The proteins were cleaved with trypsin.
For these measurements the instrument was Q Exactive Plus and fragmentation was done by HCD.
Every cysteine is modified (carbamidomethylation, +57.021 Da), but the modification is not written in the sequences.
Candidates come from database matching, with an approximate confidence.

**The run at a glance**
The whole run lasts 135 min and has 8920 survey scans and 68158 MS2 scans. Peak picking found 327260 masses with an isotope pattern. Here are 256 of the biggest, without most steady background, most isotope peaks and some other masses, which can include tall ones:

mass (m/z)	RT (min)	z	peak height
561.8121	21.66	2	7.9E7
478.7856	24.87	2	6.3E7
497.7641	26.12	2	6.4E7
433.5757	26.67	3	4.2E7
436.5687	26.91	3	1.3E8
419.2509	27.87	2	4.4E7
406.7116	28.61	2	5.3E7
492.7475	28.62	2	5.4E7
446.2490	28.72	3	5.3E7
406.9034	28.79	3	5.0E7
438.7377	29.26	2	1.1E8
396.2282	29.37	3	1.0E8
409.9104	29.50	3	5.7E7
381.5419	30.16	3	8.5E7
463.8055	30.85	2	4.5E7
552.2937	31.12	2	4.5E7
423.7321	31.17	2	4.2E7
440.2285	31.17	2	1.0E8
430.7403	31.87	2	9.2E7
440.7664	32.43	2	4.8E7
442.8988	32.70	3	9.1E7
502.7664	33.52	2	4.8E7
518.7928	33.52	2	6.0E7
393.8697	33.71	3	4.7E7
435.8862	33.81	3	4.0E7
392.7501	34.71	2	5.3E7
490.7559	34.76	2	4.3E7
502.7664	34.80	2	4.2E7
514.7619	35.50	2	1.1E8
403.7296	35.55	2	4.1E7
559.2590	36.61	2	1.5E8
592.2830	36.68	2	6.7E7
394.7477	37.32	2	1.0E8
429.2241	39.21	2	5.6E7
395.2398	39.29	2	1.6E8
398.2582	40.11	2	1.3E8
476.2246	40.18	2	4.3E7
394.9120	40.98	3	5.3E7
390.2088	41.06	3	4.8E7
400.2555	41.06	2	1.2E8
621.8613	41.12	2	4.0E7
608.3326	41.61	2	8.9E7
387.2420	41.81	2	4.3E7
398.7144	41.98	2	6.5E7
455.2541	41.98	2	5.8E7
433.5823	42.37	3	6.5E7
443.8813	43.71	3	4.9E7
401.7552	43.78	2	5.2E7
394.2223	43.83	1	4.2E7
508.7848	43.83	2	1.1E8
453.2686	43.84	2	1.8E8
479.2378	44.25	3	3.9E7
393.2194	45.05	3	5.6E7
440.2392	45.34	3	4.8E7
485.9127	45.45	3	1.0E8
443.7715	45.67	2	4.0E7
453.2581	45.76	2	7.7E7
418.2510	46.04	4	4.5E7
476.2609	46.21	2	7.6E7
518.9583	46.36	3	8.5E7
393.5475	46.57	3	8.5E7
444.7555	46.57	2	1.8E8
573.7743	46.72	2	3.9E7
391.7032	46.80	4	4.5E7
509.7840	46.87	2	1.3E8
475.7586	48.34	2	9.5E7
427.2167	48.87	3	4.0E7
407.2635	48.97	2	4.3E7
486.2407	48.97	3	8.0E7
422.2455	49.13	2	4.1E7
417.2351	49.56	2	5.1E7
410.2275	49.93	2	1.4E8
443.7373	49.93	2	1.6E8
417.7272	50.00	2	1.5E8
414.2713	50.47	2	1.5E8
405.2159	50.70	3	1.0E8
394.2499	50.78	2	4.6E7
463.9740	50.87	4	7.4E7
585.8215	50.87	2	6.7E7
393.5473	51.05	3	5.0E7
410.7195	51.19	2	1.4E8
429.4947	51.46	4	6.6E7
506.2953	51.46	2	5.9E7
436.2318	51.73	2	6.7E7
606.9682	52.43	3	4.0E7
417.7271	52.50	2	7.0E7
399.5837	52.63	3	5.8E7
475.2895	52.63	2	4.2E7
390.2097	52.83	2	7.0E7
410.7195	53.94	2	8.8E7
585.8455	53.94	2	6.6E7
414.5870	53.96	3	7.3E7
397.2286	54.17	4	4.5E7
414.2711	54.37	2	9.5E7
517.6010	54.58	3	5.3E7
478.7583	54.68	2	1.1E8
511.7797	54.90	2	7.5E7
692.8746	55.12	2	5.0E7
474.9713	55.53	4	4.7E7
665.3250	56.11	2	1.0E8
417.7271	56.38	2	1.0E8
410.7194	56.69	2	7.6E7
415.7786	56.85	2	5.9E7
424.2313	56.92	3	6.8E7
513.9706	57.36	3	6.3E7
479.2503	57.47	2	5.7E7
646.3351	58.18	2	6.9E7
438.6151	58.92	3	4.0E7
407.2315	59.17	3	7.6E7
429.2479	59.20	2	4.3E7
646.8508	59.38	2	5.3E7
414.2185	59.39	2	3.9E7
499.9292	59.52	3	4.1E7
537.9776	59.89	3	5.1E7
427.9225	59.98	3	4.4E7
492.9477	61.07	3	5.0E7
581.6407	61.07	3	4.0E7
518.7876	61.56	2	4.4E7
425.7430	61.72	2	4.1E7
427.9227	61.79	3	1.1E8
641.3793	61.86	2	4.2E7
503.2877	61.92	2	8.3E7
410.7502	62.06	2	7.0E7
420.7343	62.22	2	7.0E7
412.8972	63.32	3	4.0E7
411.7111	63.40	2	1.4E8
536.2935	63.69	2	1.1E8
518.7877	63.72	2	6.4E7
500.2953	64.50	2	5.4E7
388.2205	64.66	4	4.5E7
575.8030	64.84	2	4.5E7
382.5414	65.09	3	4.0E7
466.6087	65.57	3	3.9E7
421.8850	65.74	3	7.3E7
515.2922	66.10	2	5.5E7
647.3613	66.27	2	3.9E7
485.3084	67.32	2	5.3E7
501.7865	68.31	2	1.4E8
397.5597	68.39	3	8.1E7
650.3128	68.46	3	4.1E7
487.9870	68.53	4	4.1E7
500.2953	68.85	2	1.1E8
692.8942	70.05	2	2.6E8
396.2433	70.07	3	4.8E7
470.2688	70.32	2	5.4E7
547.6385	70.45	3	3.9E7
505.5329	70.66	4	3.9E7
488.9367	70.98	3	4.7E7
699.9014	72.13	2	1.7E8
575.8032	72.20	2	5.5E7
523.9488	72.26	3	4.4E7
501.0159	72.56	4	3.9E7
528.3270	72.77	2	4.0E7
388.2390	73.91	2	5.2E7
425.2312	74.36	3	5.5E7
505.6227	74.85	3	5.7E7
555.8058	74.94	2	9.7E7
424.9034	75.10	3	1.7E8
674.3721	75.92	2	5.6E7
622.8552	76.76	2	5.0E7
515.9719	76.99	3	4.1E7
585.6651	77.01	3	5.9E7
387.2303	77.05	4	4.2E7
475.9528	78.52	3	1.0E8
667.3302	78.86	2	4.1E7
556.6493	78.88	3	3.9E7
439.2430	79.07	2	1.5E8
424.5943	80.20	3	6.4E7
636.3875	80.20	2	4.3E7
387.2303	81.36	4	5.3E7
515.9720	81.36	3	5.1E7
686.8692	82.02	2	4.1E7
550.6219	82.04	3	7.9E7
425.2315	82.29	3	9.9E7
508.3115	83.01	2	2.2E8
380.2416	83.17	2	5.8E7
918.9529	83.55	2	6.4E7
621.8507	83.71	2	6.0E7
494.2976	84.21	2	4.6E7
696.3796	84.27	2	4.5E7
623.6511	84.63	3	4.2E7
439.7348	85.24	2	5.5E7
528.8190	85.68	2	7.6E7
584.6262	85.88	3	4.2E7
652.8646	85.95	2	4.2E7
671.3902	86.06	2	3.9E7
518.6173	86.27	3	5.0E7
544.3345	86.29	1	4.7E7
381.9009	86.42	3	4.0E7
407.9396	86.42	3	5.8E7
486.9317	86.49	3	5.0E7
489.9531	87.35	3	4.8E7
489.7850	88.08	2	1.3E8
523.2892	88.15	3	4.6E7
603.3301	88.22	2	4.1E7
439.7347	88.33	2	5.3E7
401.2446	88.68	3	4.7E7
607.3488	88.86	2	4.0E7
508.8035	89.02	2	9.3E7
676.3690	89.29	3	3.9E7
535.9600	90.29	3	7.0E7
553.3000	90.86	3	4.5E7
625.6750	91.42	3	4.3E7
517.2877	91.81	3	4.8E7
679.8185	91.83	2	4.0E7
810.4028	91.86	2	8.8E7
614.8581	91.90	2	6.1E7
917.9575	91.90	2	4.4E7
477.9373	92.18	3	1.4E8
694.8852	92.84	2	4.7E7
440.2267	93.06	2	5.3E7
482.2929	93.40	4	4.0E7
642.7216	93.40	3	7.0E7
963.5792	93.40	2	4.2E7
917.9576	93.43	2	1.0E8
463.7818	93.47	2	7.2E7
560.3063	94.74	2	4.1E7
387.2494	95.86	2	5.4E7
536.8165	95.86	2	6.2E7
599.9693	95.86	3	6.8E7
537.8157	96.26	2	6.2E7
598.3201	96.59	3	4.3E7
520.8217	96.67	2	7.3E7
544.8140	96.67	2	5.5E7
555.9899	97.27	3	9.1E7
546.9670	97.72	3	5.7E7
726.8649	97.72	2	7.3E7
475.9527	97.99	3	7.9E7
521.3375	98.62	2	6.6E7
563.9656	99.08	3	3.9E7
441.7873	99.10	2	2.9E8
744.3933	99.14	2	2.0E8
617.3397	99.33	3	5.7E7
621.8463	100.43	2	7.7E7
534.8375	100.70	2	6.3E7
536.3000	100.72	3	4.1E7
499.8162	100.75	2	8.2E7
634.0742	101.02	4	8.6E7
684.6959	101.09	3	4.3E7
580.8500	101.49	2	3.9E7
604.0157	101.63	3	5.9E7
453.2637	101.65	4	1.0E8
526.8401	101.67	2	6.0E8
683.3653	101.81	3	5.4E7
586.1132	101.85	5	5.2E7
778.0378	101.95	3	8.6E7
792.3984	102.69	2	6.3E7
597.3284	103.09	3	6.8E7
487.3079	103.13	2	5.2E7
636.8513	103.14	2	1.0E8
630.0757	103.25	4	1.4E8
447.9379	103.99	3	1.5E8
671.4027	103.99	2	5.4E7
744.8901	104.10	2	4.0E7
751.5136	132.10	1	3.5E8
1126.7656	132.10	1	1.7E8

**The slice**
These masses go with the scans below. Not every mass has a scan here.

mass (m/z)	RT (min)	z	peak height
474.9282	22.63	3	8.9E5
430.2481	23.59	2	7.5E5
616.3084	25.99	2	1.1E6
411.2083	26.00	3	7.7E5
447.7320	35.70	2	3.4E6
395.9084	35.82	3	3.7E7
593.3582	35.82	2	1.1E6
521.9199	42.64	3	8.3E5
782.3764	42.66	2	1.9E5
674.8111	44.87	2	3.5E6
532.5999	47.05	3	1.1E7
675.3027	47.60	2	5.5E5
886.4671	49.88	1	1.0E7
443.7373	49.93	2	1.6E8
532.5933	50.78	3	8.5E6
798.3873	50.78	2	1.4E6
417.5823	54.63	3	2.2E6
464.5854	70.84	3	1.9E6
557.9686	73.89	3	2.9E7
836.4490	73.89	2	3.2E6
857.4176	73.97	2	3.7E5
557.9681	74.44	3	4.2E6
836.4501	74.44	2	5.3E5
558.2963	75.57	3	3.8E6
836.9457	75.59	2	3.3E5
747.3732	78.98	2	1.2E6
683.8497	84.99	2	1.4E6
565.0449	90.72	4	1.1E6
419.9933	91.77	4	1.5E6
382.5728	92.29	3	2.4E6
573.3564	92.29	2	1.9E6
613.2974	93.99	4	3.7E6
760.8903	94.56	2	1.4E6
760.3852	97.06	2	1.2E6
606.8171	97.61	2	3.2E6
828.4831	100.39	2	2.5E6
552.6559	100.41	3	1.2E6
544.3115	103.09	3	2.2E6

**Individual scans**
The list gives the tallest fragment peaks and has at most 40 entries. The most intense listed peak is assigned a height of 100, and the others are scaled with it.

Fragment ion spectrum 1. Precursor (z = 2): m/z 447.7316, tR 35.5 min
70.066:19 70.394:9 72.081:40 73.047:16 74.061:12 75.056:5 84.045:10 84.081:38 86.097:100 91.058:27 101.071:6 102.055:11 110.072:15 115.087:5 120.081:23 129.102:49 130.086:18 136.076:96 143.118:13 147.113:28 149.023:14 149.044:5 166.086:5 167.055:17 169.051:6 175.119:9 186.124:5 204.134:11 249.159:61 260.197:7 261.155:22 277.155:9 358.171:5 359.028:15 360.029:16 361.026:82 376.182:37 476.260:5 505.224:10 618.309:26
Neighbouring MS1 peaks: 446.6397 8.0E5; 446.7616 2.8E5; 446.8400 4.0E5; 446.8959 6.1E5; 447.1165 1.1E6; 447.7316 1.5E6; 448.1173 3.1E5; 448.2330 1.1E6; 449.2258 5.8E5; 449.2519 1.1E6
Assignment: YILEN(+0.98)GGK
Certainty: very strong
Marked peaks: 147.11 -> y1, 204.13 -> y2, 261.16 -> y3, 376.18 -> y4, 505.22 -> y5, 618.31 -> y6, 277.16 -> b2, 129.10 -> y1-18, 130.09 -> y1-17, 186.12 -> y2-18, 358.17 -> y4-18, 249.16 -> a2, 84.05 -> Imm-E-18, 84.08 -> Imm-K-17, 86.10 -> Imm-L/I, 102.06 -> Imm-E, 136.08 -> Imm-Y

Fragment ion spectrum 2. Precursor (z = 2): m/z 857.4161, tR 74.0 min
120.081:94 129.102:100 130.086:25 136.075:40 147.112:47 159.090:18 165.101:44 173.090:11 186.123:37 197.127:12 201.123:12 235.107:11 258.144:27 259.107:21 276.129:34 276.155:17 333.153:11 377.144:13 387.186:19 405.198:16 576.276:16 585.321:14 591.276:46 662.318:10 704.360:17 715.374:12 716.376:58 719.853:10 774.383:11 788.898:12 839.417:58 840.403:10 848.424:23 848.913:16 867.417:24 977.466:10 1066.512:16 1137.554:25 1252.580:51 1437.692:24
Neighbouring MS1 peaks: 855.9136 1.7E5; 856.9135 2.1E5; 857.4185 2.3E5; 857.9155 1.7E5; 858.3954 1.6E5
Assignment: FQGKDAAQYLWEEK as its M+1 isotope
Certainty: very strong
Marked peaks: 147.11 -> y1, 276.16 -> y2, 405.20 -> y3, 591.28 -> y4, 704.36 -> y5, 867.42 -> y6, 1066.51 -> y8, 1137.55 -> y9, 1252.58 -> y10, 276.13 -> b2, 333.15 -> b3, 576.28 -> b5, 1437.69 -> b12, 129.10 -> y1-18, 130.09 -> y1-17, 258.14 -> y2-18, 387.19 -> y3-18, 977.47 -> y7-18, 774.38 -> y13-18^2+, 259.11 -> b2-17, 186.12 -> int. GK, 120.08 -> Imm-F, 136.08 -> Imm-Y, 159.09 -> Imm-W

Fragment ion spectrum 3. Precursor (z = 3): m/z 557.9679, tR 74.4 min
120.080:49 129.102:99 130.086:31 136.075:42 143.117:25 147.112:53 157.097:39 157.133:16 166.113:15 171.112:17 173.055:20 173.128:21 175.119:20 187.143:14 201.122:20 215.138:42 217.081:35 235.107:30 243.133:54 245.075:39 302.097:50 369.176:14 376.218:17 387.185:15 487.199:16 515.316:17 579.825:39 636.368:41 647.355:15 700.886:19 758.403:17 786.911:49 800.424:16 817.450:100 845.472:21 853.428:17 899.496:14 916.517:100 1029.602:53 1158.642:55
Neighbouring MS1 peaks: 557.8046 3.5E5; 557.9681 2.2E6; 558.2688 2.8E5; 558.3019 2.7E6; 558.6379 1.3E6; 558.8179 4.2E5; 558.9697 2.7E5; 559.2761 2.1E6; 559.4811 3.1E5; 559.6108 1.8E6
Assignment: VGDEIEIVGIRDTQK
Certainty: very strong
Marked peaks: 147.11 -> y1, 376.22 -> y3, 817.45 -> y7, 916.52 -> y8, 1029.60 -> y9, 1158.64 -> y10, 579.83 -> y10^2+, 636.37 -> y11^2+, 700.89 -> y12^2+, 758.40 -> y13^2+, 786.91 -> y14^2+, 157.10 -> b2, 130.09 -> y1-17, 800.42 -> y7-17, 899.50 -> y8-17, 129.10 -> a2, 143.12 -> int. GI-28, 171.11 -> int. GI, 173.06 -> int. GD, 215.14 -> int. EI-28, 217.08 -> int. DT, 243.13 -> int. EI, 245.08 -> int. DE, 302.10 -> int. GDE, 487.20 -> int. DEIE

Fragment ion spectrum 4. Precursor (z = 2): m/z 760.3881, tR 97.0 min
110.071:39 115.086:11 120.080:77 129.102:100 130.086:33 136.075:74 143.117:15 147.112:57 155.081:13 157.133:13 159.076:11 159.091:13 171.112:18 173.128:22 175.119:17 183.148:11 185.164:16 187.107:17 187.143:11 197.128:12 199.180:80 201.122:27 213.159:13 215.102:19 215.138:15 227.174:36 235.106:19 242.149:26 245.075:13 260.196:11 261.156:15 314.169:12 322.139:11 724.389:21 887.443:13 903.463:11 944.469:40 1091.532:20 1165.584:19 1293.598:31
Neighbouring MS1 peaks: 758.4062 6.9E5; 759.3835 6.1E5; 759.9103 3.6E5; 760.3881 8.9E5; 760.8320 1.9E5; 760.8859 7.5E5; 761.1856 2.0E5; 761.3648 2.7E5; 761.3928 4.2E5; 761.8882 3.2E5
Assignment: ILSDFGYSYEVVK
Certainty: very strong
Marked peaks: 147.11 -> y1, 724.39 -> y6, 887.44 -> y7, 944.47 -> y8, 1091.53 -> y9, 1293.60 -> y11, 227.17 -> b2, 129.10 -> y1-18, 130.09 -> y1-17, 199.18 -> a2, 173.13 -> int. LS-28, 201.12 -> int. LS, 120.08 -> Imm-F, 136.08 -> Imm-Y

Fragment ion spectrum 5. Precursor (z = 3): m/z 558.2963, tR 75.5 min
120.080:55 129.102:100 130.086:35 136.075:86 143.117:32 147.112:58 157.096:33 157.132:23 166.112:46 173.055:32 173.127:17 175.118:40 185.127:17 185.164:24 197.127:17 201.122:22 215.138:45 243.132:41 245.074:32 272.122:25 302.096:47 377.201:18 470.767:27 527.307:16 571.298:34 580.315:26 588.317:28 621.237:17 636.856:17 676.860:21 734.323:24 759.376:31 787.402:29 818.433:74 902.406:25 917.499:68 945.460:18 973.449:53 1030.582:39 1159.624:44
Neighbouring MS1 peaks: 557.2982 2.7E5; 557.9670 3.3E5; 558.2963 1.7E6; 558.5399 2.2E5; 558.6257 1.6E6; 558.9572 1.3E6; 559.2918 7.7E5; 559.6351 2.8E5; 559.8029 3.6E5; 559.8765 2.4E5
Compared with scan 3, this peptide measures about 0.99 Da heavier. Shared peaks include scan 3's b2 and y1. Moved by the same mass: scan 3's y3 to 377.20, y7 to 818.43, y8 to 917.50, y9 to 1030.58, y10 to 1159.62.
Assignment: VGDEIEIVGIRDTQ(+0.98)K
Certainty: strong
Marked peaks: 147.11 -> y1, 377.20 -> y3, 818.43 -> y7, 917.50 -> y8, 1030.58 -> y9, 1159.62 -> y10, 580.32 -> y10^2+, 636.86 -> y11^2+, 787.40 -> y14^2+, 157.10 -> b2, 272.12 -> b3, 130.09 -> y1-17, 129.10 -> a2, 302.10 -> int. GDE

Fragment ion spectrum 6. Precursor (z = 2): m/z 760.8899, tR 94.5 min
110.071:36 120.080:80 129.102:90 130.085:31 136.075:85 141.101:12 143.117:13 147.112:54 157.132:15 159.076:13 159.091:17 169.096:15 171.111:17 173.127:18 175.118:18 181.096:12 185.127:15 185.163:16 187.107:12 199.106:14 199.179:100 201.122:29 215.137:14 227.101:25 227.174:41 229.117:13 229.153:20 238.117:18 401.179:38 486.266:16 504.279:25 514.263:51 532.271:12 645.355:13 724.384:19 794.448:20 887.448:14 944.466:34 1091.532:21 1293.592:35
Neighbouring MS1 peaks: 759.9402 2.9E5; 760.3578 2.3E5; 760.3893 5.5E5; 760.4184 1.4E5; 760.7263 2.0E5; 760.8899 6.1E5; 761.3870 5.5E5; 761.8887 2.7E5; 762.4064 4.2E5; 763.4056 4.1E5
Assignment: ILSDFGYSYEVVK as its M+1 isotope
Certainty: very strong
Marked peaks: 147.11 -> y1, 724.38 -> y6, 887.45 -> y7, 944.47 -> y8, 1091.53 -> y9, 1293.59 -> y11, 227.17 -> b2, 129.10 -> y1-18, 130.09 -> y1-17, 229.15 -> y2-17, 199.18 -> a2, 173.13 -> int. LS-28, 201.12 -> int. LS, 229.12 -> int. EV, 120.08 -> Imm-F, 136.08 -> Imm-Y

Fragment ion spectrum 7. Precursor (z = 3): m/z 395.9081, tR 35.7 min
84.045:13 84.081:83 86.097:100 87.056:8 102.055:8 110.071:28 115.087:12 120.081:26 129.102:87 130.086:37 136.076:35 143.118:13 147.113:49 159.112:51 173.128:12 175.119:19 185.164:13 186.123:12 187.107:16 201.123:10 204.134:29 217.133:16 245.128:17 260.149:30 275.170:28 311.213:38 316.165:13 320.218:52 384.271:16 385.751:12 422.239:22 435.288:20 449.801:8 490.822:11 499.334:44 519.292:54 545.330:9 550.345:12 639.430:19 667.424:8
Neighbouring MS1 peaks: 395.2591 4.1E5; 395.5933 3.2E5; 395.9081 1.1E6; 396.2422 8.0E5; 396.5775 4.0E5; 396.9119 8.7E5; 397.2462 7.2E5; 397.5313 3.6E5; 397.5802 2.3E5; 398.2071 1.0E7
Assignment: RVKPSVPFAGK
Certainty: very strong
Marked peaks: 147.11 -> y1, 204.13 -> y2, 275.17 -> y3, 422.24 -> y4, 519.29 -> y5, 260.15 -> y5^2+, 384.27 -> b3, 667.42 -> b6, 129.10 -> y1-18, 130.09 -> y1-17, 186.12 -> y2-18, 187.11 -> y2-17, 120.08 -> b2-17^2+, 550.35 -> b5-18, 639.43 -> a6, 316.17 -> int. PFA, 84.08 -> Imm-K-17

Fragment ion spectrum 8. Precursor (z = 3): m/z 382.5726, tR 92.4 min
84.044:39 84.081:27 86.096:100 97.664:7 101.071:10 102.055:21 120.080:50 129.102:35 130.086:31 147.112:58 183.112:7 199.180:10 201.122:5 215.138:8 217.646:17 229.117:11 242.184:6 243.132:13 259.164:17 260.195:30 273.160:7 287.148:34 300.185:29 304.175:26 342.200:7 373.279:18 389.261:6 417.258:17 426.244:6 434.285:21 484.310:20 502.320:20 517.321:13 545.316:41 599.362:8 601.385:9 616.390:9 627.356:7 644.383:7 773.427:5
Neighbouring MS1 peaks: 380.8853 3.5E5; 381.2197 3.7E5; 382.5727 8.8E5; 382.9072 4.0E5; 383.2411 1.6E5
Assignment: FRLQVELLK
Certainty: very strong
Marked peaks: 147.11 -> y1, 260.20 -> y2, 373.28 -> y3, 502.32 -> y4, 601.39 -> y5, 304.18 -> b2, 417.26 -> b3, 545.32 -> b4, 273.16 -> b4^2+, 644.38 -> b5, 773.43 -> b6, 129.10 -> y1-18, 130.09 -> y1-17, 242.18 -> y2-18, 484.31 -> y4-18, 287.15 -> b2-17, 627.36 -> b5-17, 389.26 -> a3, 517.32 -> a4, 616.39 -> a5, 201.12 -> int. VE-28, 215.14 -> int. EL-28, 229.12 -> int. VE, 243.13 -> int. EL, 342.20 -> int. VEL, 84.04 -> Imm-E-18, 84.08 -> Imm-K-17, 86.10 -> Imm-L/I, 101.07 -> Imm-Q, 102.06 -> Imm-E, 120.08 -> Imm-F

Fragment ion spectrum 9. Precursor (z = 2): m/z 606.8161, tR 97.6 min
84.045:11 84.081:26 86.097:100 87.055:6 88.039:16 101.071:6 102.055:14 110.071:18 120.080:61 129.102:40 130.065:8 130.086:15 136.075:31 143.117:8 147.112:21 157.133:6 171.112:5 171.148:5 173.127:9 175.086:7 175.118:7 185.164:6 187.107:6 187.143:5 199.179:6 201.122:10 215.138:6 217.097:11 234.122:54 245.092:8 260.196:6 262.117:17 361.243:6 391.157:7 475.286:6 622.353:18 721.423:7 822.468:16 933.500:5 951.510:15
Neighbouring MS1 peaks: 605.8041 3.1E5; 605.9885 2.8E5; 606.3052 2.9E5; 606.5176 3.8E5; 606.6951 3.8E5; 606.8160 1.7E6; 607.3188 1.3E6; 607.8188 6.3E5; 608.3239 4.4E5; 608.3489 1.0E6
Assignment: NFETVFNTLK
Certainty: very strong
Marked peaks: 147.11 -> y1, 260.20 -> y2, 361.24 -> y3, 475.29 -> y4, 622.35 -> y5, 721.42 -> y6, 822.47 -> y7, 951.51 -> y8, 262.12 -> b2, 391.16 -> b3, 129.10 -> y1-18, 130.09 -> y1-17, 933.50 -> y8-18, 245.09 -> b2-17, 87.06 -> a1, 234.12 -> a2, 173.13 -> int. TV-28, 187.14 -> int. TL-28, 201.12 -> int. TV, 215.14 -> int. TL, 84.05 -> Imm-E-18, 84.08 -> Imm-K-17, 86.10 -> Imm-L/I, 102.06 -> Imm-E, 120.08 -> Imm-F

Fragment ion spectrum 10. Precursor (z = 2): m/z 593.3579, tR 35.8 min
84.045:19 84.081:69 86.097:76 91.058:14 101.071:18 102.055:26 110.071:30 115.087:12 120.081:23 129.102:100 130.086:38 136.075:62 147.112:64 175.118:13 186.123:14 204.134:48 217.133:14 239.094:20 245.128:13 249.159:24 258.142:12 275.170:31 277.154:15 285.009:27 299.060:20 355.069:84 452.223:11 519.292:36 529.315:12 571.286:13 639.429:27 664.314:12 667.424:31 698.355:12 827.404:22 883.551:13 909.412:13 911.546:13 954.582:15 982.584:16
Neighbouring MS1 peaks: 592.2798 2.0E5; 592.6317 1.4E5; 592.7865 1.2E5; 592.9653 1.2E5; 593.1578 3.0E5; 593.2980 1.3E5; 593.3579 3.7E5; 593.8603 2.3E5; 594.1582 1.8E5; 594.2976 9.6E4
Same neutral mass as scan 7, at another charge and at about the same time. The peaks in common include scan 7's b6, y1, y2, y3 and y5.
Assignment: RVKPSVPFAGK
Certainty: strong
Marked peaks: 147.11 -> y1, 204.13 -> y2, 275.17 -> y3, 519.29 -> y5, 667.42 -> b6, 911.55 -> b8, 982.58 -> b9, 129.10 -> y1-18, 130.09 -> y1-17, 186.12 -> y2-18, 258.14 -> y3-17, 639.43 -> a6, 883.55 -> a8, 954.58 -> a9, 84.08 -> Imm-K-17, 120.08 -> Imm-F

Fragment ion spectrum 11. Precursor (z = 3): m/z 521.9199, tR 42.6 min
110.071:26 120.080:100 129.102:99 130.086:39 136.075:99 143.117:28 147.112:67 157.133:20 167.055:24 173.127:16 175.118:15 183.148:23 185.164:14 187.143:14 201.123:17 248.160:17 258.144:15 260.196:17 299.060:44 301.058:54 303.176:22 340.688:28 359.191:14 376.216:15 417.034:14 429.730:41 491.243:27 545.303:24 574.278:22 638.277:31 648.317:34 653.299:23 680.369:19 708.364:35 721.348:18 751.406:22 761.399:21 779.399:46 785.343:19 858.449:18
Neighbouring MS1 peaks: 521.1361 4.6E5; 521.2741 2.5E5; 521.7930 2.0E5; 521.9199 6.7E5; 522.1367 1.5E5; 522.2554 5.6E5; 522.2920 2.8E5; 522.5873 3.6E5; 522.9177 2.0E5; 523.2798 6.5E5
Assignment: SLRSTYAFM(+15.99)N(+0.98)QTK
Certainty: strong
Could also be: SLRSTYAFM(+15.99)NQ(+0.98)TK (very weak)
Marked peaks (top candidate): 147.11 -> y1, 248.16 -> y2, 376.22 -> y3, 491.24 -> y4, 638.28 -> y5, 785.34 -> y6, 201.12 -> b2, 545.30 -> b5, 708.36 -> b6, 779.40 -> b7, 129.10 -> y1-18, 130.09 -> y1-17, 359.19 -> y3-17, 574.28 -> y5-64, 721.35 -> y6-64, 761.40 -> b7-18, 173.13 -> a2, 680.37 -> a6, 751.41 -> a7, 120.08 -> Imm-F, 136.08 -> Imm-Y

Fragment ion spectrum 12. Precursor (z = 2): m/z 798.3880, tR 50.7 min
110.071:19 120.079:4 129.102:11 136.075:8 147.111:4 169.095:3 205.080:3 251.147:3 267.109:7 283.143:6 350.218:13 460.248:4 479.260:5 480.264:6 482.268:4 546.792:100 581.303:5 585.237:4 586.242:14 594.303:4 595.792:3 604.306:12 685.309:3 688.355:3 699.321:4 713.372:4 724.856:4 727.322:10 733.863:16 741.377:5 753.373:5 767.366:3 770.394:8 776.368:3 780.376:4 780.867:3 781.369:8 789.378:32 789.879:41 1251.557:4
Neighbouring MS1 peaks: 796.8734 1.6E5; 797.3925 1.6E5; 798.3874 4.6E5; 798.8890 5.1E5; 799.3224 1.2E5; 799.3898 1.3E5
Assignment: EGTTN(+0.98)TFRVERVGE
Certainty: very strong
Marked peaks: 205.08 -> y2, 460.25 -> y4, 688.36 -> y6, 546.79 -> y9^2+, 604.31 -> y10^2+, 733.86 -> y13^2+, 724.86 -> b13^2+, 595.79 -> y10-17^2+, 789.38 -> parent-18^2+, 789.88 -> parent-17^2+, 120.08 -> Imm-F

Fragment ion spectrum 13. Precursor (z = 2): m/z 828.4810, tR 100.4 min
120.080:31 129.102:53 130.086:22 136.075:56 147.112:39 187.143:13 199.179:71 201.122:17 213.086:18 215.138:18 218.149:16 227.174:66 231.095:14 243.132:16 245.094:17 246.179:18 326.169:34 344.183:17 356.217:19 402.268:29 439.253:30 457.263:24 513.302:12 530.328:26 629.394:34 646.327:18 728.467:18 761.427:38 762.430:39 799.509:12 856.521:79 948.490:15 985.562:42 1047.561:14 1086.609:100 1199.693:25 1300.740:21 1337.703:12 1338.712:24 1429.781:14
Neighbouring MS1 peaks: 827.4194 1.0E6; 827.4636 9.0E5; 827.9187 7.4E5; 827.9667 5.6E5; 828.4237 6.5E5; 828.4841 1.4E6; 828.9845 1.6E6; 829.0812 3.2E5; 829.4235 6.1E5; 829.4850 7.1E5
Assignment: LLETLTEGAVVQGVVK
Certainty: very strong
Marked peaks: 147.11 -> y1, 246.18 -> y2, 402.27 -> y4, 530.33 -> y5, 629.39 -> y6, 728.47 -> y7, 856.52 -> y9, 985.56 -> y10, 1086.61 -> y11, 1199.69 -> y12, 1300.74 -> y13, 1429.78 -> y14, 227.17 -> b2, 356.22 -> b3, 457.26 -> b4, 129.10 -> y1-18, 130.09 -> y1-17, 513.30 -> y5-17, 439.25 -> b4-18, 199.18 -> a2, 187.14 -> int. TL-28, 213.09 -> int. ET-18, 215.14 -> int. TL, 231.10 -> int. ET, 243.13 -> int. LE, 326.17 -> int. LET-18, 344.18 -> int. LET

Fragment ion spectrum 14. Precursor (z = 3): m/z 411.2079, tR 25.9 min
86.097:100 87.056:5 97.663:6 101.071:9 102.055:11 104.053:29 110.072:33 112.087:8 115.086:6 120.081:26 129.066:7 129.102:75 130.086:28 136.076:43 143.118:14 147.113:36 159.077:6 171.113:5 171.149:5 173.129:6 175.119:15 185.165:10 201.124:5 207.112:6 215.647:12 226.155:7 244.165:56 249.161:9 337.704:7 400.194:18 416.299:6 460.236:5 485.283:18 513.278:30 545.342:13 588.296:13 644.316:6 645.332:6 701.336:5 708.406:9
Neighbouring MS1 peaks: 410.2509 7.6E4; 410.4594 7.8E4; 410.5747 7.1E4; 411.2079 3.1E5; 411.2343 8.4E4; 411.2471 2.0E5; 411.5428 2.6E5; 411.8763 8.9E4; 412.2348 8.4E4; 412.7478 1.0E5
Assignment: NRELMGATDPK
Certainty: very strong
Marked peaks: 147.11 -> y1, 244.17 -> y2, 460.24 -> y4, 588.30 -> y6, 400.19 -> b3, 513.28 -> b4, 644.32 -> b5, 701.34 -> b6, 129.10 -> y1-18, 130.09 -> y1-17, 226.16 -> y2-18, 87.06 -> a1, 485.28 -> a4, 101.07 -> int. GA-28, 129.07 -> int. GA, 86.10 -> Imm-L/I, 102.06 -> Imm-E, 104.05 -> Imm-M, 112.09 -> Imm-R-17

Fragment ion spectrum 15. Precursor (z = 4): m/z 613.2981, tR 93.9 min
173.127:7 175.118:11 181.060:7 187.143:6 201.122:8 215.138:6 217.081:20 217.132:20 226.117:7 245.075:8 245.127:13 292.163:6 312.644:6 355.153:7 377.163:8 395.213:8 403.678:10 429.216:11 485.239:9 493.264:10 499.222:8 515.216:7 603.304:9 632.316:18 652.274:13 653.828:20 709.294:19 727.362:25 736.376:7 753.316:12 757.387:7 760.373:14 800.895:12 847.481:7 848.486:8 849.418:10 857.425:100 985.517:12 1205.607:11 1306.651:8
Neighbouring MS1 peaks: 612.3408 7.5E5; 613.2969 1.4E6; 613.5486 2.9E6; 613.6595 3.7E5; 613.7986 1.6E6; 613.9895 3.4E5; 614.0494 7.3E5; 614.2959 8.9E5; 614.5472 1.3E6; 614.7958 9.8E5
Assignment: DEGGRHTPFFTGYKPQFYFR
Certainty: very strong
Marked peaks: 175.12 -> y1, 632.32 -> y4, 760.37 -> y5, 857.43 -> y6, 429.22 -> y6^2+, 985.52 -> y7, 493.26 -> y7^2+, 1205.61 -> y9, 603.30 -> y9^2+, 1306.65 -> y10, 653.83 -> y10^2+, 727.36 -> y11^2+, 485.24 -> y11^3+, 800.90 -> y12^2+, 849.42 -> y13^2+, 245.08 -> b2, 515.22 -> b5, 652.27 -> b6, 753.32 -> b7, 377.16 -> b7^2+, 499.22 -> b9^2+, 217.08 -> a2, 217.13 -> int. PF-28, 226.12 -> int. PQ, 245.13 -> int. PF, 292.16 -> int. YK, 395.21 -> int. RHT

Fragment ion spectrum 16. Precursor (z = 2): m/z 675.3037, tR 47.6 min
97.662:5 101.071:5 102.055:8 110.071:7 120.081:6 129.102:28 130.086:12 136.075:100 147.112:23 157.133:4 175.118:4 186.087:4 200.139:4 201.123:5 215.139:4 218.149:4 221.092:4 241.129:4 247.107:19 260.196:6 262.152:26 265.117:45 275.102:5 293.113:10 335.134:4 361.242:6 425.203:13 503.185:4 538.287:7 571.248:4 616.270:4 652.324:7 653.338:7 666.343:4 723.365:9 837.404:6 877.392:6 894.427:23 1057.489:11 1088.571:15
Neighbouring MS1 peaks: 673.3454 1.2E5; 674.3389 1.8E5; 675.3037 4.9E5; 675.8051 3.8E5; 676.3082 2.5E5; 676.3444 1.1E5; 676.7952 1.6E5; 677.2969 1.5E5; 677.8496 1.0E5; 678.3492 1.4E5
Assignment: EYYGNANLYN(+0.98)K
Certainty: very strong
Marked peaks: 147.11 -> y1, 425.20 -> y3, 538.29 -> y4, 652.32 -> y5, 723.37 -> y6, 837.40 -> y7, 894.43 -> y8, 1057.49 -> y9, 293.11 -> b2, 129.10 -> y1-18, 130.09 -> y1-17, 877.39 -> y8-17, 275.10 -> b2-18, 102.06 -> a1, 265.12 -> a2, 186.09 -> int. NA, 221.09 -> int. YG, 335.13 -> int. YGN, 136.08 -> Imm-Y

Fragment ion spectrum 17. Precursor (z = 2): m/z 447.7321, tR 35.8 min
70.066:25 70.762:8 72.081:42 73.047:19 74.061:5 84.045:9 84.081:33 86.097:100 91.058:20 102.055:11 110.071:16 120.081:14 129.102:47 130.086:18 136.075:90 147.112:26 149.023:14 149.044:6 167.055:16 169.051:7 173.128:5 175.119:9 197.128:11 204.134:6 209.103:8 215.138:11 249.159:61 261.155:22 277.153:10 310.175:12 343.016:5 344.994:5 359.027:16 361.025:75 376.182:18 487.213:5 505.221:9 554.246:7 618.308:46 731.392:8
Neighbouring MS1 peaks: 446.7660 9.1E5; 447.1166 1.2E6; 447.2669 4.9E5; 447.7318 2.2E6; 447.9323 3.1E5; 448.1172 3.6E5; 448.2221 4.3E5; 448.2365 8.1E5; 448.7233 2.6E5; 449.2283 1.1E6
Same precursor as scan 1 and at about the same time. Shared peaks include scan 1's b2, y1, y2, y3, y4, y5 and y6.
Assignment: YILEN(+0.98)GGK
Certainty: very strong
Marked peaks: 147.11 -> y1, 204.13 -> y2, 261.16 -> y3, 376.18 -> y4, 505.22 -> y5, 618.31 -> y6, 731.39 -> y7, 277.15 -> b2, 129.10 -> y1-18, 130.09 -> y1-17, 487.21 -> y5-18, 249.16 -> a2, 84.05 -> Imm-E-18, 84.08 -> Imm-K-17, 86.10 -> Imm-L/I, 102.06 -> Imm-E, 136.08 -> Imm-Y

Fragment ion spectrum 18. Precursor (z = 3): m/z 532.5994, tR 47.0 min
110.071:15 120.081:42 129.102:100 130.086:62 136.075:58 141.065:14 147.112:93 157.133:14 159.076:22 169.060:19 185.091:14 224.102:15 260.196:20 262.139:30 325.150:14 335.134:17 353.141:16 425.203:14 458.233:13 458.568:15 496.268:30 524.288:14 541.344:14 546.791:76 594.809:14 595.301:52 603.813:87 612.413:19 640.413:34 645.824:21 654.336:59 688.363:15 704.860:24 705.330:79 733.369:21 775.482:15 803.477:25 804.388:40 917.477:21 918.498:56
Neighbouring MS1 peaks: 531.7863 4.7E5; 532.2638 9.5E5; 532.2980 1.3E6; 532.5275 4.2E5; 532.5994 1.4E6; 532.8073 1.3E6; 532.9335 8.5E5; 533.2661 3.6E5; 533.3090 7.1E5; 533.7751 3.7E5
Assignment: EGTTNTFRVERVGE as its M+1 isotope
Certainty: very strong
Marked peaks: 688.36 -> y6, 496.27 -> y8^2+, 546.79 -> y9^2+, 603.81 -> y10^2+, 654.34 -> y11^2+, 704.86 -> y12^2+, 733.37 -> y13^2+, 594.81 -> y10-18^2+, 595.30 -> y10-17^2+, 645.82 -> y11-17^2+, 169.06 -> b2-18, 159.08 -> a2, 120.08 -> Imm-F

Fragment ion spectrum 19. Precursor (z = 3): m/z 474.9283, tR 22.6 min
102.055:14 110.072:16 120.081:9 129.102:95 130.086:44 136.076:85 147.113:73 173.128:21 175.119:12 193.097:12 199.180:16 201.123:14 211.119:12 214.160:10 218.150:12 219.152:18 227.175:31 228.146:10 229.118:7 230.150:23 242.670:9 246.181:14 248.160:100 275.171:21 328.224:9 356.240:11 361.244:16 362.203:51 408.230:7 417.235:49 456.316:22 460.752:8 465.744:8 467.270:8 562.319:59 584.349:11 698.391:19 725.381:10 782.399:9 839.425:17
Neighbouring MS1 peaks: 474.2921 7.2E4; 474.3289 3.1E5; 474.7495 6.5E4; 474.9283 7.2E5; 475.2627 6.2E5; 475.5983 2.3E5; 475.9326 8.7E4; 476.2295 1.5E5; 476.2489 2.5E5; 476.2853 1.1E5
Assignment: ARKVEGGYSLSGAK
Certainty: very strong
Marked peaks: 147.11 -> y1, 218.15 -> y2, 275.17 -> y3, 362.20 -> y4, 562.32 -> y6, 725.38 -> y7, 782.40 -> y8, 839.43 -> y9, 228.15 -> b2, 356.24 -> b3, 584.35 -> b5, 698.39 -> b7, 129.10 -> y1-18, 130.09 -> y1-17, 201.12 -> y2-17, 211.12 -> b2-17, 219.15 -> b4-18^2+, 465.74 -> b9-18^2+, 229.12 -> int. VE, 102.06 -> Imm-E, 136.08 -> Imm-Y

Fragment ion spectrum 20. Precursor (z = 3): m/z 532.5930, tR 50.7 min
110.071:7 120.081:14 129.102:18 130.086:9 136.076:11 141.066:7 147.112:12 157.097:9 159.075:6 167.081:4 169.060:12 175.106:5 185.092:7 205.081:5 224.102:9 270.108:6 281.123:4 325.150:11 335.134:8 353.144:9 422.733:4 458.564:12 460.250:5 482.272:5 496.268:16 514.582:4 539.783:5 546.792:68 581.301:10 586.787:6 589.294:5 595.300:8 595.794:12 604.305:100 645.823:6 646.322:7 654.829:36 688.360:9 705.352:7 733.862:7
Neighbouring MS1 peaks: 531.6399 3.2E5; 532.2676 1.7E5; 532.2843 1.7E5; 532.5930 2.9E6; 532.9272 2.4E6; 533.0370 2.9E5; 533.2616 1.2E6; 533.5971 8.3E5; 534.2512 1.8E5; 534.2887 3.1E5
The same neutral mass as scan 12, in a different charge state and at about the same time. Shared peaks include scan 12's y2, y4, y6, y9^2+, y10^2+ and y13^2+.
Assignment: EGTTN(+0.98)TFRVERVGE
Certainty: very strong
Marked peaks: 205.08 -> y2, 460.25 -> y4, 589.29 -> y5, 688.36 -> y6, 422.73 -> y7^2+, 496.27 -> y8^2+, 546.79 -> y9^2+, 604.31 -> y10^2+, 654.83 -> y11^2+, 705.35 -> y12^2+, 733.86 -> y13^2+, 595.30 -> y10-18^2+, 595.79 -> y10-17^2+, 645.82 -> y11-18^2+, 646.32 -> y11-17^2+, 169.06 -> b2-18, 270.11 -> b3-18, 159.08 -> a2, 129.10 -> int. VG-28, 157.10 -> int. VG, 120.08 -> Imm-F

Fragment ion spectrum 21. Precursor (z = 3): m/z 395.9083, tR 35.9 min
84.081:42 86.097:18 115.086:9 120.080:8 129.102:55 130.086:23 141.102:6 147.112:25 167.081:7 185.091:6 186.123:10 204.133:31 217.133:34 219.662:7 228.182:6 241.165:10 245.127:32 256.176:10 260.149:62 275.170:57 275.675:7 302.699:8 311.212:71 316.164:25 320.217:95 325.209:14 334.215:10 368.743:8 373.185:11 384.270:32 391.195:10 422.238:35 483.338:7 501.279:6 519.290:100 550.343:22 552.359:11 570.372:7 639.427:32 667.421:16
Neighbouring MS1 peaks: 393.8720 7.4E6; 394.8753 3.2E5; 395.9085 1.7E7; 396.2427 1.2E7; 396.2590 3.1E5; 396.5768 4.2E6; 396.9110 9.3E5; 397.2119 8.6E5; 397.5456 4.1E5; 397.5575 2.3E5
The same precursor as scan 7 and at about the same time. The peaks in common include that scan's b3, b6, y1, y2, y3, y4, y5 and y5^2+.
Assignment: RVKPSVPFAGK
Certainty: very strong
Marked peaks: 147.11 -> y1, 204.13 -> y2, 275.17 -> y3, 422.24 -> y4, 519.29 -> y5, 260.15 -> y5^2+, 256.18 -> b2, 384.27 -> b3, 241.17 -> b4^2+, 667.42 -> b6, 334.22 -> b6^2+, 129.10 -> y1-18, 130.09 -> y1-17, 186.12 -> y2-18, 120.08 -> b2-17^2+, 550.34 -> b5-18, 275.68 -> b5-18^2+, 325.21 -> b6-18^2+, 228.18 -> a2, 639.43 -> a6, 167.08 -> int. PS-18, 185.09 -> int. PS, 217.13 -> int. PF-28, 245.13 -> int. PF, 316.16 -> int. PFA, 373.19 -> int. PFAG, 84.08 -> Imm-K-17

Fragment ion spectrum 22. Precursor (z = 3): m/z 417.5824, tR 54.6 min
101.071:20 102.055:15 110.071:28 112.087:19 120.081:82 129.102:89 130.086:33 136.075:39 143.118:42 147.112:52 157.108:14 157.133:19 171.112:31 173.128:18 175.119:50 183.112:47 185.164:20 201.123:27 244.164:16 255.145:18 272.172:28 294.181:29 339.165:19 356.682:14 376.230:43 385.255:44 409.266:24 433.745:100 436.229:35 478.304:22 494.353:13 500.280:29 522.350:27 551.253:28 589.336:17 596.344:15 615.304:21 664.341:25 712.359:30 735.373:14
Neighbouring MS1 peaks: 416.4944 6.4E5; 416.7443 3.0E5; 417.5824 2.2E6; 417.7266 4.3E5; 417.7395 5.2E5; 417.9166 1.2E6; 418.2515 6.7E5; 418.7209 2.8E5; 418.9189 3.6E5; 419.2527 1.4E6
Assignment: RRLLPDDLPR
Certainty: very strong
Marked peaks: 175.12 -> y1, 272.17 -> y2, 385.26 -> y3, 500.28 -> y4, 615.30 -> y5, 712.36 -> y6, 356.68 -> y6^2+, 157.11 -> b2^2+, 376.23 -> b6^2+, 433.75 -> b7^2+, 255.15 -> y2-17, 409.27 -> b3-17, 522.35 -> b4-17, 112.09 -> Imm-R-17

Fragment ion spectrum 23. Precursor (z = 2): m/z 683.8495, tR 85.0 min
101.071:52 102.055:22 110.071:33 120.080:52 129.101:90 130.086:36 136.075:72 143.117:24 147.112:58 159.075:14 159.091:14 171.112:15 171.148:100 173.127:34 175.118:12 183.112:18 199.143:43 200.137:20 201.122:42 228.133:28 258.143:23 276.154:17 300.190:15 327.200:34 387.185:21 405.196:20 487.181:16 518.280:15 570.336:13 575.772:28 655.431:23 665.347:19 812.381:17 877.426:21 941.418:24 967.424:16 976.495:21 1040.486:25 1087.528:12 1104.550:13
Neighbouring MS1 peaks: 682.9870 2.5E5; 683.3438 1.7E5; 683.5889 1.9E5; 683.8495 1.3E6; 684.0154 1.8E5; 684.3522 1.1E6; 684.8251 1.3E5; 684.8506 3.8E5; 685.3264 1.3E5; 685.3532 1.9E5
Assignment: VVQVEM(+15.99)FIEEK
Certainty: very strong
Marked peaks: 147.11 -> y1, 276.15 -> y2, 405.20 -> y3, 518.28 -> y4, 665.35 -> y5, 812.38 -> y6, 941.42 -> y7, 1040.49 -> y8, 199.14 -> b2, 327.20 -> b3, 129.10 -> y1-18, 130.09 -> y1-17, 258.14 -> y2-18, 387.19 -> y3-18, 877.43 -> y7-64, 976.50 -> y8-64, 1104.55 -> y9-64, 575.77 -> y9-18^2+, 171.15 -> a2, 200.14 -> int. VQ-28, 228.13 -> int. VQ, 101.07 -> Imm-Q, 102.06 -> Imm-E, 120.08 -> Imm-F

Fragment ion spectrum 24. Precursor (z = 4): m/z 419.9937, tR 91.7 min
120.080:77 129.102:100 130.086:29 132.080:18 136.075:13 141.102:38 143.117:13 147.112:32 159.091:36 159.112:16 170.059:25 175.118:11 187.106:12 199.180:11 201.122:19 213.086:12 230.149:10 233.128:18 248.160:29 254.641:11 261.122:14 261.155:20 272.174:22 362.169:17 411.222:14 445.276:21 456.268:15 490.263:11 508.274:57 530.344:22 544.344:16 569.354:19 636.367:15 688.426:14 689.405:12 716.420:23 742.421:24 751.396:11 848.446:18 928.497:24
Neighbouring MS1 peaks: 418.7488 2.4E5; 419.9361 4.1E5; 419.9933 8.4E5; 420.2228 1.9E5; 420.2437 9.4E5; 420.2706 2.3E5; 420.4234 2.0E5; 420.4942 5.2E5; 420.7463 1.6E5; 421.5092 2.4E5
Assignment: IWIRIFPDKPYTK
Certainty: very strong
Marked peaks: 147.11 -> y1, 248.16 -> y2, 411.22 -> y3, 508.27 -> y4, 254.64 -> y4^2+, 636.37 -> y5, 751.40 -> y6, 848.45 -> y7, 569.35 -> b4, 129.10 -> y1-18, 130.09 -> y1-17, 230.15 -> y2-18, 490.26 -> y4-18, 272.17 -> a2, 213.09 -> int. PD, 233.13 -> int. PY-28, 261.12 -> int. PY, 362.17 -> int. PYT, 456.27 -> int. WIR, 530.34 -> int. IRIF, 120.08 -> Imm-F, 136.08 -> Imm-Y, 159.09 -> Imm-W

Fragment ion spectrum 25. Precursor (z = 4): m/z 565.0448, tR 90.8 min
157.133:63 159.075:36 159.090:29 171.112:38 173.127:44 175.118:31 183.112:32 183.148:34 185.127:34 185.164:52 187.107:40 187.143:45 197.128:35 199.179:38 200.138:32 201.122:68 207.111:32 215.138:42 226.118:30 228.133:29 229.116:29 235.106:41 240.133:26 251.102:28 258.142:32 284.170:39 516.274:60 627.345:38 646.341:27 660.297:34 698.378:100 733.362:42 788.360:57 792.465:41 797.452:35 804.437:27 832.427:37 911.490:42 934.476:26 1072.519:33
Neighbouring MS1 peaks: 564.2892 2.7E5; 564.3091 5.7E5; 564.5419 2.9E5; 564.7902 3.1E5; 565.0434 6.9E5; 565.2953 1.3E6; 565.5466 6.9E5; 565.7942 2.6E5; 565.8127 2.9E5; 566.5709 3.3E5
Assignment: AGVDGRLFGSVTN(+0.98)ANVAETLHK
Certainty: moderate
Could also be: AGVDGRLFGSVTNAN(+0.98)VAETLHK (very weak); AGVDGRLFGSVTNANVAETLHK as its M+1 isotope (very weak)
Marked peaks (top candidate): 284.17 -> y2, 627.35 -> y5, 698.38 -> y6, 797.45 -> y7, 911.49 -> y8, 228.13 -> b3, 200.14 -> a3

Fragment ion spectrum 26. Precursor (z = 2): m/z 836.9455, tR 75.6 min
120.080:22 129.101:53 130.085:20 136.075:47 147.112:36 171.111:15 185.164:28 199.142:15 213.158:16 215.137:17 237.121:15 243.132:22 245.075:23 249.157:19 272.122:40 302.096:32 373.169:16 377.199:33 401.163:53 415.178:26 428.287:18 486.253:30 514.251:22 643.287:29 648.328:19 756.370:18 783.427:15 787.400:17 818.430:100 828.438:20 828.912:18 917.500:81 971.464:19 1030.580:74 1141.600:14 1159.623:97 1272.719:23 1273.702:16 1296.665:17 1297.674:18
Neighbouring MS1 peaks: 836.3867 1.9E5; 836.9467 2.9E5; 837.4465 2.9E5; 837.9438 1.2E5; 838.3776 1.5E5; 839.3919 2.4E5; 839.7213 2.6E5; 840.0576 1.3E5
Same neutral mass as scan 5, at another charge and at about the same time. Recurring here: that scan's b3, y1, y3, y7, y8, y9, y10 and y14^2+.
Assignment: VGDEIEIVGIRDTQ(+0.98)K
Certainty: very strong
Marked peaks: 147.11 -> y1, 377.20 -> y3, 648.33 -> y5, 818.43 -> y7, 917.50 -> y8, 1030.58 -> y9, 1159.62 -> y10, 1272.72 -> y11, 787.40 -> y14^2+, 272.12 -> b3, 401.16 -> b4, 514.25 -> b5, 643.29 -> b6, 756.37 -> b7, 1296.67 -> b12, 130.09 -> y1-17, 1141.60 -> y10-18, 129.10 -> a2, 373.17 -> a4, 486.25 -> a5, 171.11 -> int. GI, 185.16 -> int. IV-28, 213.16 -> int. IV, 215.14 -> int. EI-28, 243.13 -> int. EI, 245.08 -> int. DE, 302.10 -> int. GDE, 415.18 -> int. GDEI, 1297.67 -> b12 isotope

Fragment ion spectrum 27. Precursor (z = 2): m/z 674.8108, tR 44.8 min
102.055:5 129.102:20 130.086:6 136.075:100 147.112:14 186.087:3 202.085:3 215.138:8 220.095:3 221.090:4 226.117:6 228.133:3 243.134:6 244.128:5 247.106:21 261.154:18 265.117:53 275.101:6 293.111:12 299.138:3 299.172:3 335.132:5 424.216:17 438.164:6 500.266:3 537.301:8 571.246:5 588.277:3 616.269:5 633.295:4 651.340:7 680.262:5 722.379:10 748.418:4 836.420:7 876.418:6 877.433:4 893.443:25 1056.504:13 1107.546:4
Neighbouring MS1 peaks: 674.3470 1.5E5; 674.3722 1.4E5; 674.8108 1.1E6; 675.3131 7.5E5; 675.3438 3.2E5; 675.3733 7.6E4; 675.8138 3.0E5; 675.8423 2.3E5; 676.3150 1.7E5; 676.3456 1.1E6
Against scan 16, this peptide measures about 0.99 Da lighter. The peaks in common include scan 16's b2 and y1. Shifted by that mass: scan 16's y3 to 424.22, y4 to 537.30, y5 to 651.34, y6 to 722.38, y7 to 836.42.
Assignment: EYYGNANLYNK
Certainty: very strong
Marked peaks: 147.11 -> y1, 261.15 -> y2, 424.22 -> y3, 537.30 -> y4, 651.34 -> y5, 722.38 -> y6, 836.42 -> y7, 893.44 -> y8, 1056.50 -> y9, 293.11 -> b2, 129.10 -> y1-18, 130.09 -> y1-17, 244.13 -> y2-17, 876.42 -> y8-17, 275.10 -> b2-18, 438.16 -> b3-18, 680.26 -> b6-18, 102.06 -> a1, 265.12 -> a2, 186.09 -> int. NA, 221.09 -> int. YG, 228.13 -> int. NL, 299.17 -> int. ANL, 335.13 -> int. YGN, 136.08 -> Imm-Y

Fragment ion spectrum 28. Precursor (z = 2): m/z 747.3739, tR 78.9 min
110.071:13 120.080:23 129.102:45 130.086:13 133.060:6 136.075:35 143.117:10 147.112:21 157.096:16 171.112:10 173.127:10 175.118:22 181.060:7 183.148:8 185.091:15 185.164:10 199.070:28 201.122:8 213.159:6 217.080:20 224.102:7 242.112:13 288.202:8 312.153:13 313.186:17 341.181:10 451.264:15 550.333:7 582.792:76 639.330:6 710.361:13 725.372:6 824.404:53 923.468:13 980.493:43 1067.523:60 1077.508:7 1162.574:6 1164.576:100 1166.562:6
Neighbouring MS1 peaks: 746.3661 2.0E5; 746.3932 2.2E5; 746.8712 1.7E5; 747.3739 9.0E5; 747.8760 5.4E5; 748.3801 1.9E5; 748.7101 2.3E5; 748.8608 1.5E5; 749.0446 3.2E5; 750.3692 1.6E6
Assignment: ESLPSGVNCVYIR
Certainty: very strong
Marked peaks: 175.12 -> y1, 288.20 -> y2, 451.26 -> y3, 550.33 -> y4, 710.36 -> y5, 824.40 -> y6, 923.47 -> y7, 980.49 -> y8, 1067.52 -> y9, 1164.58 -> y10, 582.79 -> y10^2+, 639.33 -> y11^2+, 217.08 -> b2, 199.07 -> b2-18, 312.15 -> b3-18, 129.10 -> int. GV-28, 157.10 -> int. GV, 173.13 -> int. SL-28, 185.09 -> int. PS, 201.12 -> int. SL, 224.10 -> int. PSG-18, 242.11 -> int. PSG, 341.18 -> int. PSGV, 136.08 -> Imm-Y

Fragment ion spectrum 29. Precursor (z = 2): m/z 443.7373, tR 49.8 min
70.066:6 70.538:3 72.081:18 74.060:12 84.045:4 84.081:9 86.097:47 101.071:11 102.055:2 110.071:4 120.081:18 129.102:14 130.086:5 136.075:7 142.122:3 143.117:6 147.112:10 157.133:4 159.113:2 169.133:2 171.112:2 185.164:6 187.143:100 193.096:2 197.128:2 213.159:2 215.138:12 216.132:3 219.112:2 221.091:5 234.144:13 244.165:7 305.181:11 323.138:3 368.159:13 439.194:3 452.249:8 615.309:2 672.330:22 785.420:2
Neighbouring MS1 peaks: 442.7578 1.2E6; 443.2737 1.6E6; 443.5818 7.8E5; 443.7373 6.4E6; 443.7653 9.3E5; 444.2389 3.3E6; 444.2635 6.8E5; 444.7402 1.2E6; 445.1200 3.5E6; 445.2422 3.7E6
Assignment: TLGYFASK
Certainty: very strong
Marked peaks: 147.11 -> y1, 234.14 -> y2, 305.18 -> y3, 452.25 -> y4, 615.31 -> y5, 672.33 -> y6, 785.42 -> y7, 215.14 -> b2, 129.10 -> y1-18, 130.09 -> y1-17, 216.13 -> y2-18, 197.13 -> b2-18, 74.06 -> a1, 187.14 -> a2, 244.17 -> a3, 143.12 -> int. LG-28, 171.11 -> int. LG, 193.10 -> int. GY-28, 219.11 -> int. FA, 221.09 -> int. GY, 368.16 -> int. GYF, 439.19 -> int. GYFA, 84.08 -> Imm-K-17, 86.10 -> Imm-L/I, 120.08 -> Imm-F, 136.08 -> Imm-Y

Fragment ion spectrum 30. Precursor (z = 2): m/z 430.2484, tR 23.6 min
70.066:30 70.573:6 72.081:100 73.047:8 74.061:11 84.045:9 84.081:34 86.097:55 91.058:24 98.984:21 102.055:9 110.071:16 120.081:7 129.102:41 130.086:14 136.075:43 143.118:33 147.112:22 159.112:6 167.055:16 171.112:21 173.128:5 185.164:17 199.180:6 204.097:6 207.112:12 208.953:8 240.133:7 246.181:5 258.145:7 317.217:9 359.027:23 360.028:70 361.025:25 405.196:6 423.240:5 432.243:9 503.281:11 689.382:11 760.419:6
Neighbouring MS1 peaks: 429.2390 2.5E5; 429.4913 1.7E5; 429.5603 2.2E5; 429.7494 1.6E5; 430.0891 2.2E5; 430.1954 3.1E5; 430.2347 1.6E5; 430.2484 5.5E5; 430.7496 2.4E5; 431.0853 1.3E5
Assignment: VASVADAVK
Certainty: very strong
Marked peaks: 147.11 -> y1, 246.18 -> y2, 317.22 -> y3, 432.24 -> y4, 503.28 -> y5, 689.38 -> y7, 760.42 -> y8, 171.11 -> b2, 258.15 -> b3, 129.10 -> y1-18, 130.09 -> y1-17, 240.13 -> b3-18, 143.12 -> a2, 72.08 -> Imm-V, 84.08 -> Imm-K-17

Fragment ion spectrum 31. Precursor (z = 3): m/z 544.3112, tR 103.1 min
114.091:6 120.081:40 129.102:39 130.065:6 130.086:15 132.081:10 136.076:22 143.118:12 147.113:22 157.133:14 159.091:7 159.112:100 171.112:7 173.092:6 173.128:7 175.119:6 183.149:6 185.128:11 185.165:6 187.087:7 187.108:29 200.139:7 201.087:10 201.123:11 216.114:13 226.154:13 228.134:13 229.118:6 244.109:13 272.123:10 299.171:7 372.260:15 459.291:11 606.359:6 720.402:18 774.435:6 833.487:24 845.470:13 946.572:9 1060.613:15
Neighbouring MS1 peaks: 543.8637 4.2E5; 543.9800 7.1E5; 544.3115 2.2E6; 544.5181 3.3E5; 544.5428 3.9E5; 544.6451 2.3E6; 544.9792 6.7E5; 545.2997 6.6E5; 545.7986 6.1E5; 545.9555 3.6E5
Assignment: SVEAALNILNFSPKK
Certainty: very strong
Marked peaks: 147.11 -> y1, 372.26 -> y3, 459.29 -> y4, 606.36 -> y5, 720.40 -> y6, 833.49 -> y7, 946.57 -> y8, 1060.61 -> y9, 187.11 -> b2, 129.10 -> y1-18, 130.09 -> y1-17, 159.11 -> a2, 157.13 -> int. AL-28, 173.09 -> int. EA-28, 185.13 -> int. AL, 200.14 -> int. LN-28, 201.09 -> int. EA, 201.12 -> int. VE-28, 226.15 -> int. PK, 228.13 -> int. LN, 229.12 -> int. VE, 272.12 -> int. EAA, 299.17 -> int. ALN, 120.08 -> Imm-F

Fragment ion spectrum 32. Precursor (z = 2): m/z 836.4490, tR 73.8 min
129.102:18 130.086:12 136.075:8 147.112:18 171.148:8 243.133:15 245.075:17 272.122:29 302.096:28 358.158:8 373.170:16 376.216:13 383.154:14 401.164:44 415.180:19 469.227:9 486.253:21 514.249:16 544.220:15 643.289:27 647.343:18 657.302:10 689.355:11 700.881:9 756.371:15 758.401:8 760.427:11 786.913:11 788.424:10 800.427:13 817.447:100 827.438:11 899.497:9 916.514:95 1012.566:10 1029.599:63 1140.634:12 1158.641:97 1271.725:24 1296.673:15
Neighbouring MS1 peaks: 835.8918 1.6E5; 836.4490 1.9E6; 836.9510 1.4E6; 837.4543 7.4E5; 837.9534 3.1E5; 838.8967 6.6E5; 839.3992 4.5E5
The same neutral mass as scan 3, at another charge. Recurring here: scan 3's y3, y7, y8, y9, y10, y12^2+, y13^2+ and y14^2+.
Assignment: VGDEIEIVGIRDTQK
Certainty: very strong
Marked peaks: 147.11 -> y1, 376.22 -> y3, 647.34 -> y5, 760.43 -> y6, 817.45 -> y7, 916.51 -> y8, 1029.60 -> y9, 1158.64 -> y10, 1271.73 -> y11, 700.88 -> y12^2+, 758.40 -> y13^2+, 786.91 -> y14^2+, 272.12 -> b3, 401.16 -> b4, 514.25 -> b5, 643.29 -> b6, 756.37 -> b7, 1296.67 -> b12, 130.09 -> y1-17, 800.43 -> y7-17, 899.50 -> y8-17, 1012.57 -> y9-17, 1140.63 -> y10-18, 383.15 -> b4-18, 129.10 -> a2, 373.17 -> a4, 486.25 -> a5, 827.44 -> parent-18^2+, 243.13 -> int. EI, 245.08 -> int. DE, 302.10 -> int. GDE, 358.16 -> int. DEI, 415.18 -> int. GDEI

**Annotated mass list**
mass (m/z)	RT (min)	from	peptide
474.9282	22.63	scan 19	ARKVEGGYSLSGAK
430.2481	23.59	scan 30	VASVADAVK
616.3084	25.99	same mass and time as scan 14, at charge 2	NRELMGATDPK
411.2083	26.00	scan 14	NRELMGATDPK
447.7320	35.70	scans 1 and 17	YILEN(+0.98)GGK
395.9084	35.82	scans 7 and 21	RVKPSVPFAGK
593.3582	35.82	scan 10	RVKPSVPFAGK
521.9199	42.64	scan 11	SLRSTYAFM(+15.99)N(+0.98)QTK (site uncertain)
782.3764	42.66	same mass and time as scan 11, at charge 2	SLRSTYAFM(+15.99)N(+0.98)QTK (site uncertain)
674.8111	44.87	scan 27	EYYGNANLYNK
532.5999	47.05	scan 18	EGTTNTFRVERVGE as its M+1 isotope
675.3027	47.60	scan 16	EYYGNANLYN(+0.98)K
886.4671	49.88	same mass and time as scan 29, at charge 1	TLGYFASK
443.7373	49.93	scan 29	TLGYFASK
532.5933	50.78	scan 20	EGTTN(+0.98)TFRVERVGE
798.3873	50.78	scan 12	EGTTN(+0.98)TFRVERVGE
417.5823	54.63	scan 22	RRLLPDDLPR
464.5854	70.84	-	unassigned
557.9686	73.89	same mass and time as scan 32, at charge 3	VGDEIEIVGIRDTQK
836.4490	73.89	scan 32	VGDEIEIVGIRDTQK
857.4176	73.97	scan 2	FQGKDAAQYLWEEK as its M+1 isotope
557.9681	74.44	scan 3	VGDEIEIVGIRDTQK
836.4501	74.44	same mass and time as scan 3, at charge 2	VGDEIEIVGIRDTQK
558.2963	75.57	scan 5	VGDEIEIVGIRDTQ(+0.98)K
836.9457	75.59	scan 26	VGDEIEIVGIRDTQ(+0.98)K
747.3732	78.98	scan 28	ESLPSGVNCVYIR
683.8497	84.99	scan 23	VVQVEM(+15.99)FIEEK
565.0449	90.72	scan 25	AGVDGRLFGSVTN(+0.98)ANVAETLHK (uncertain)
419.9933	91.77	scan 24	IWIRIFPDKPYTK
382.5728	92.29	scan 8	FRLQVELLK
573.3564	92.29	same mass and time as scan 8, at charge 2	FRLQVELLK
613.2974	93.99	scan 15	DEGGRHTPFFTGYKPQFYFR
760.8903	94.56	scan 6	ILSDFGYSYEVVK as its M+1 isotope
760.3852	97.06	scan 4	ILSDFGYSYEVVK
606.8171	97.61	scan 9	NFETVFNTLK
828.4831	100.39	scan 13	LLETLTEGAVVQGVVK
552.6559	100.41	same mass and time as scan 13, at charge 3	LLETLTEGAVVQGVVK
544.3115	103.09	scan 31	SVEAALNILNFSPKK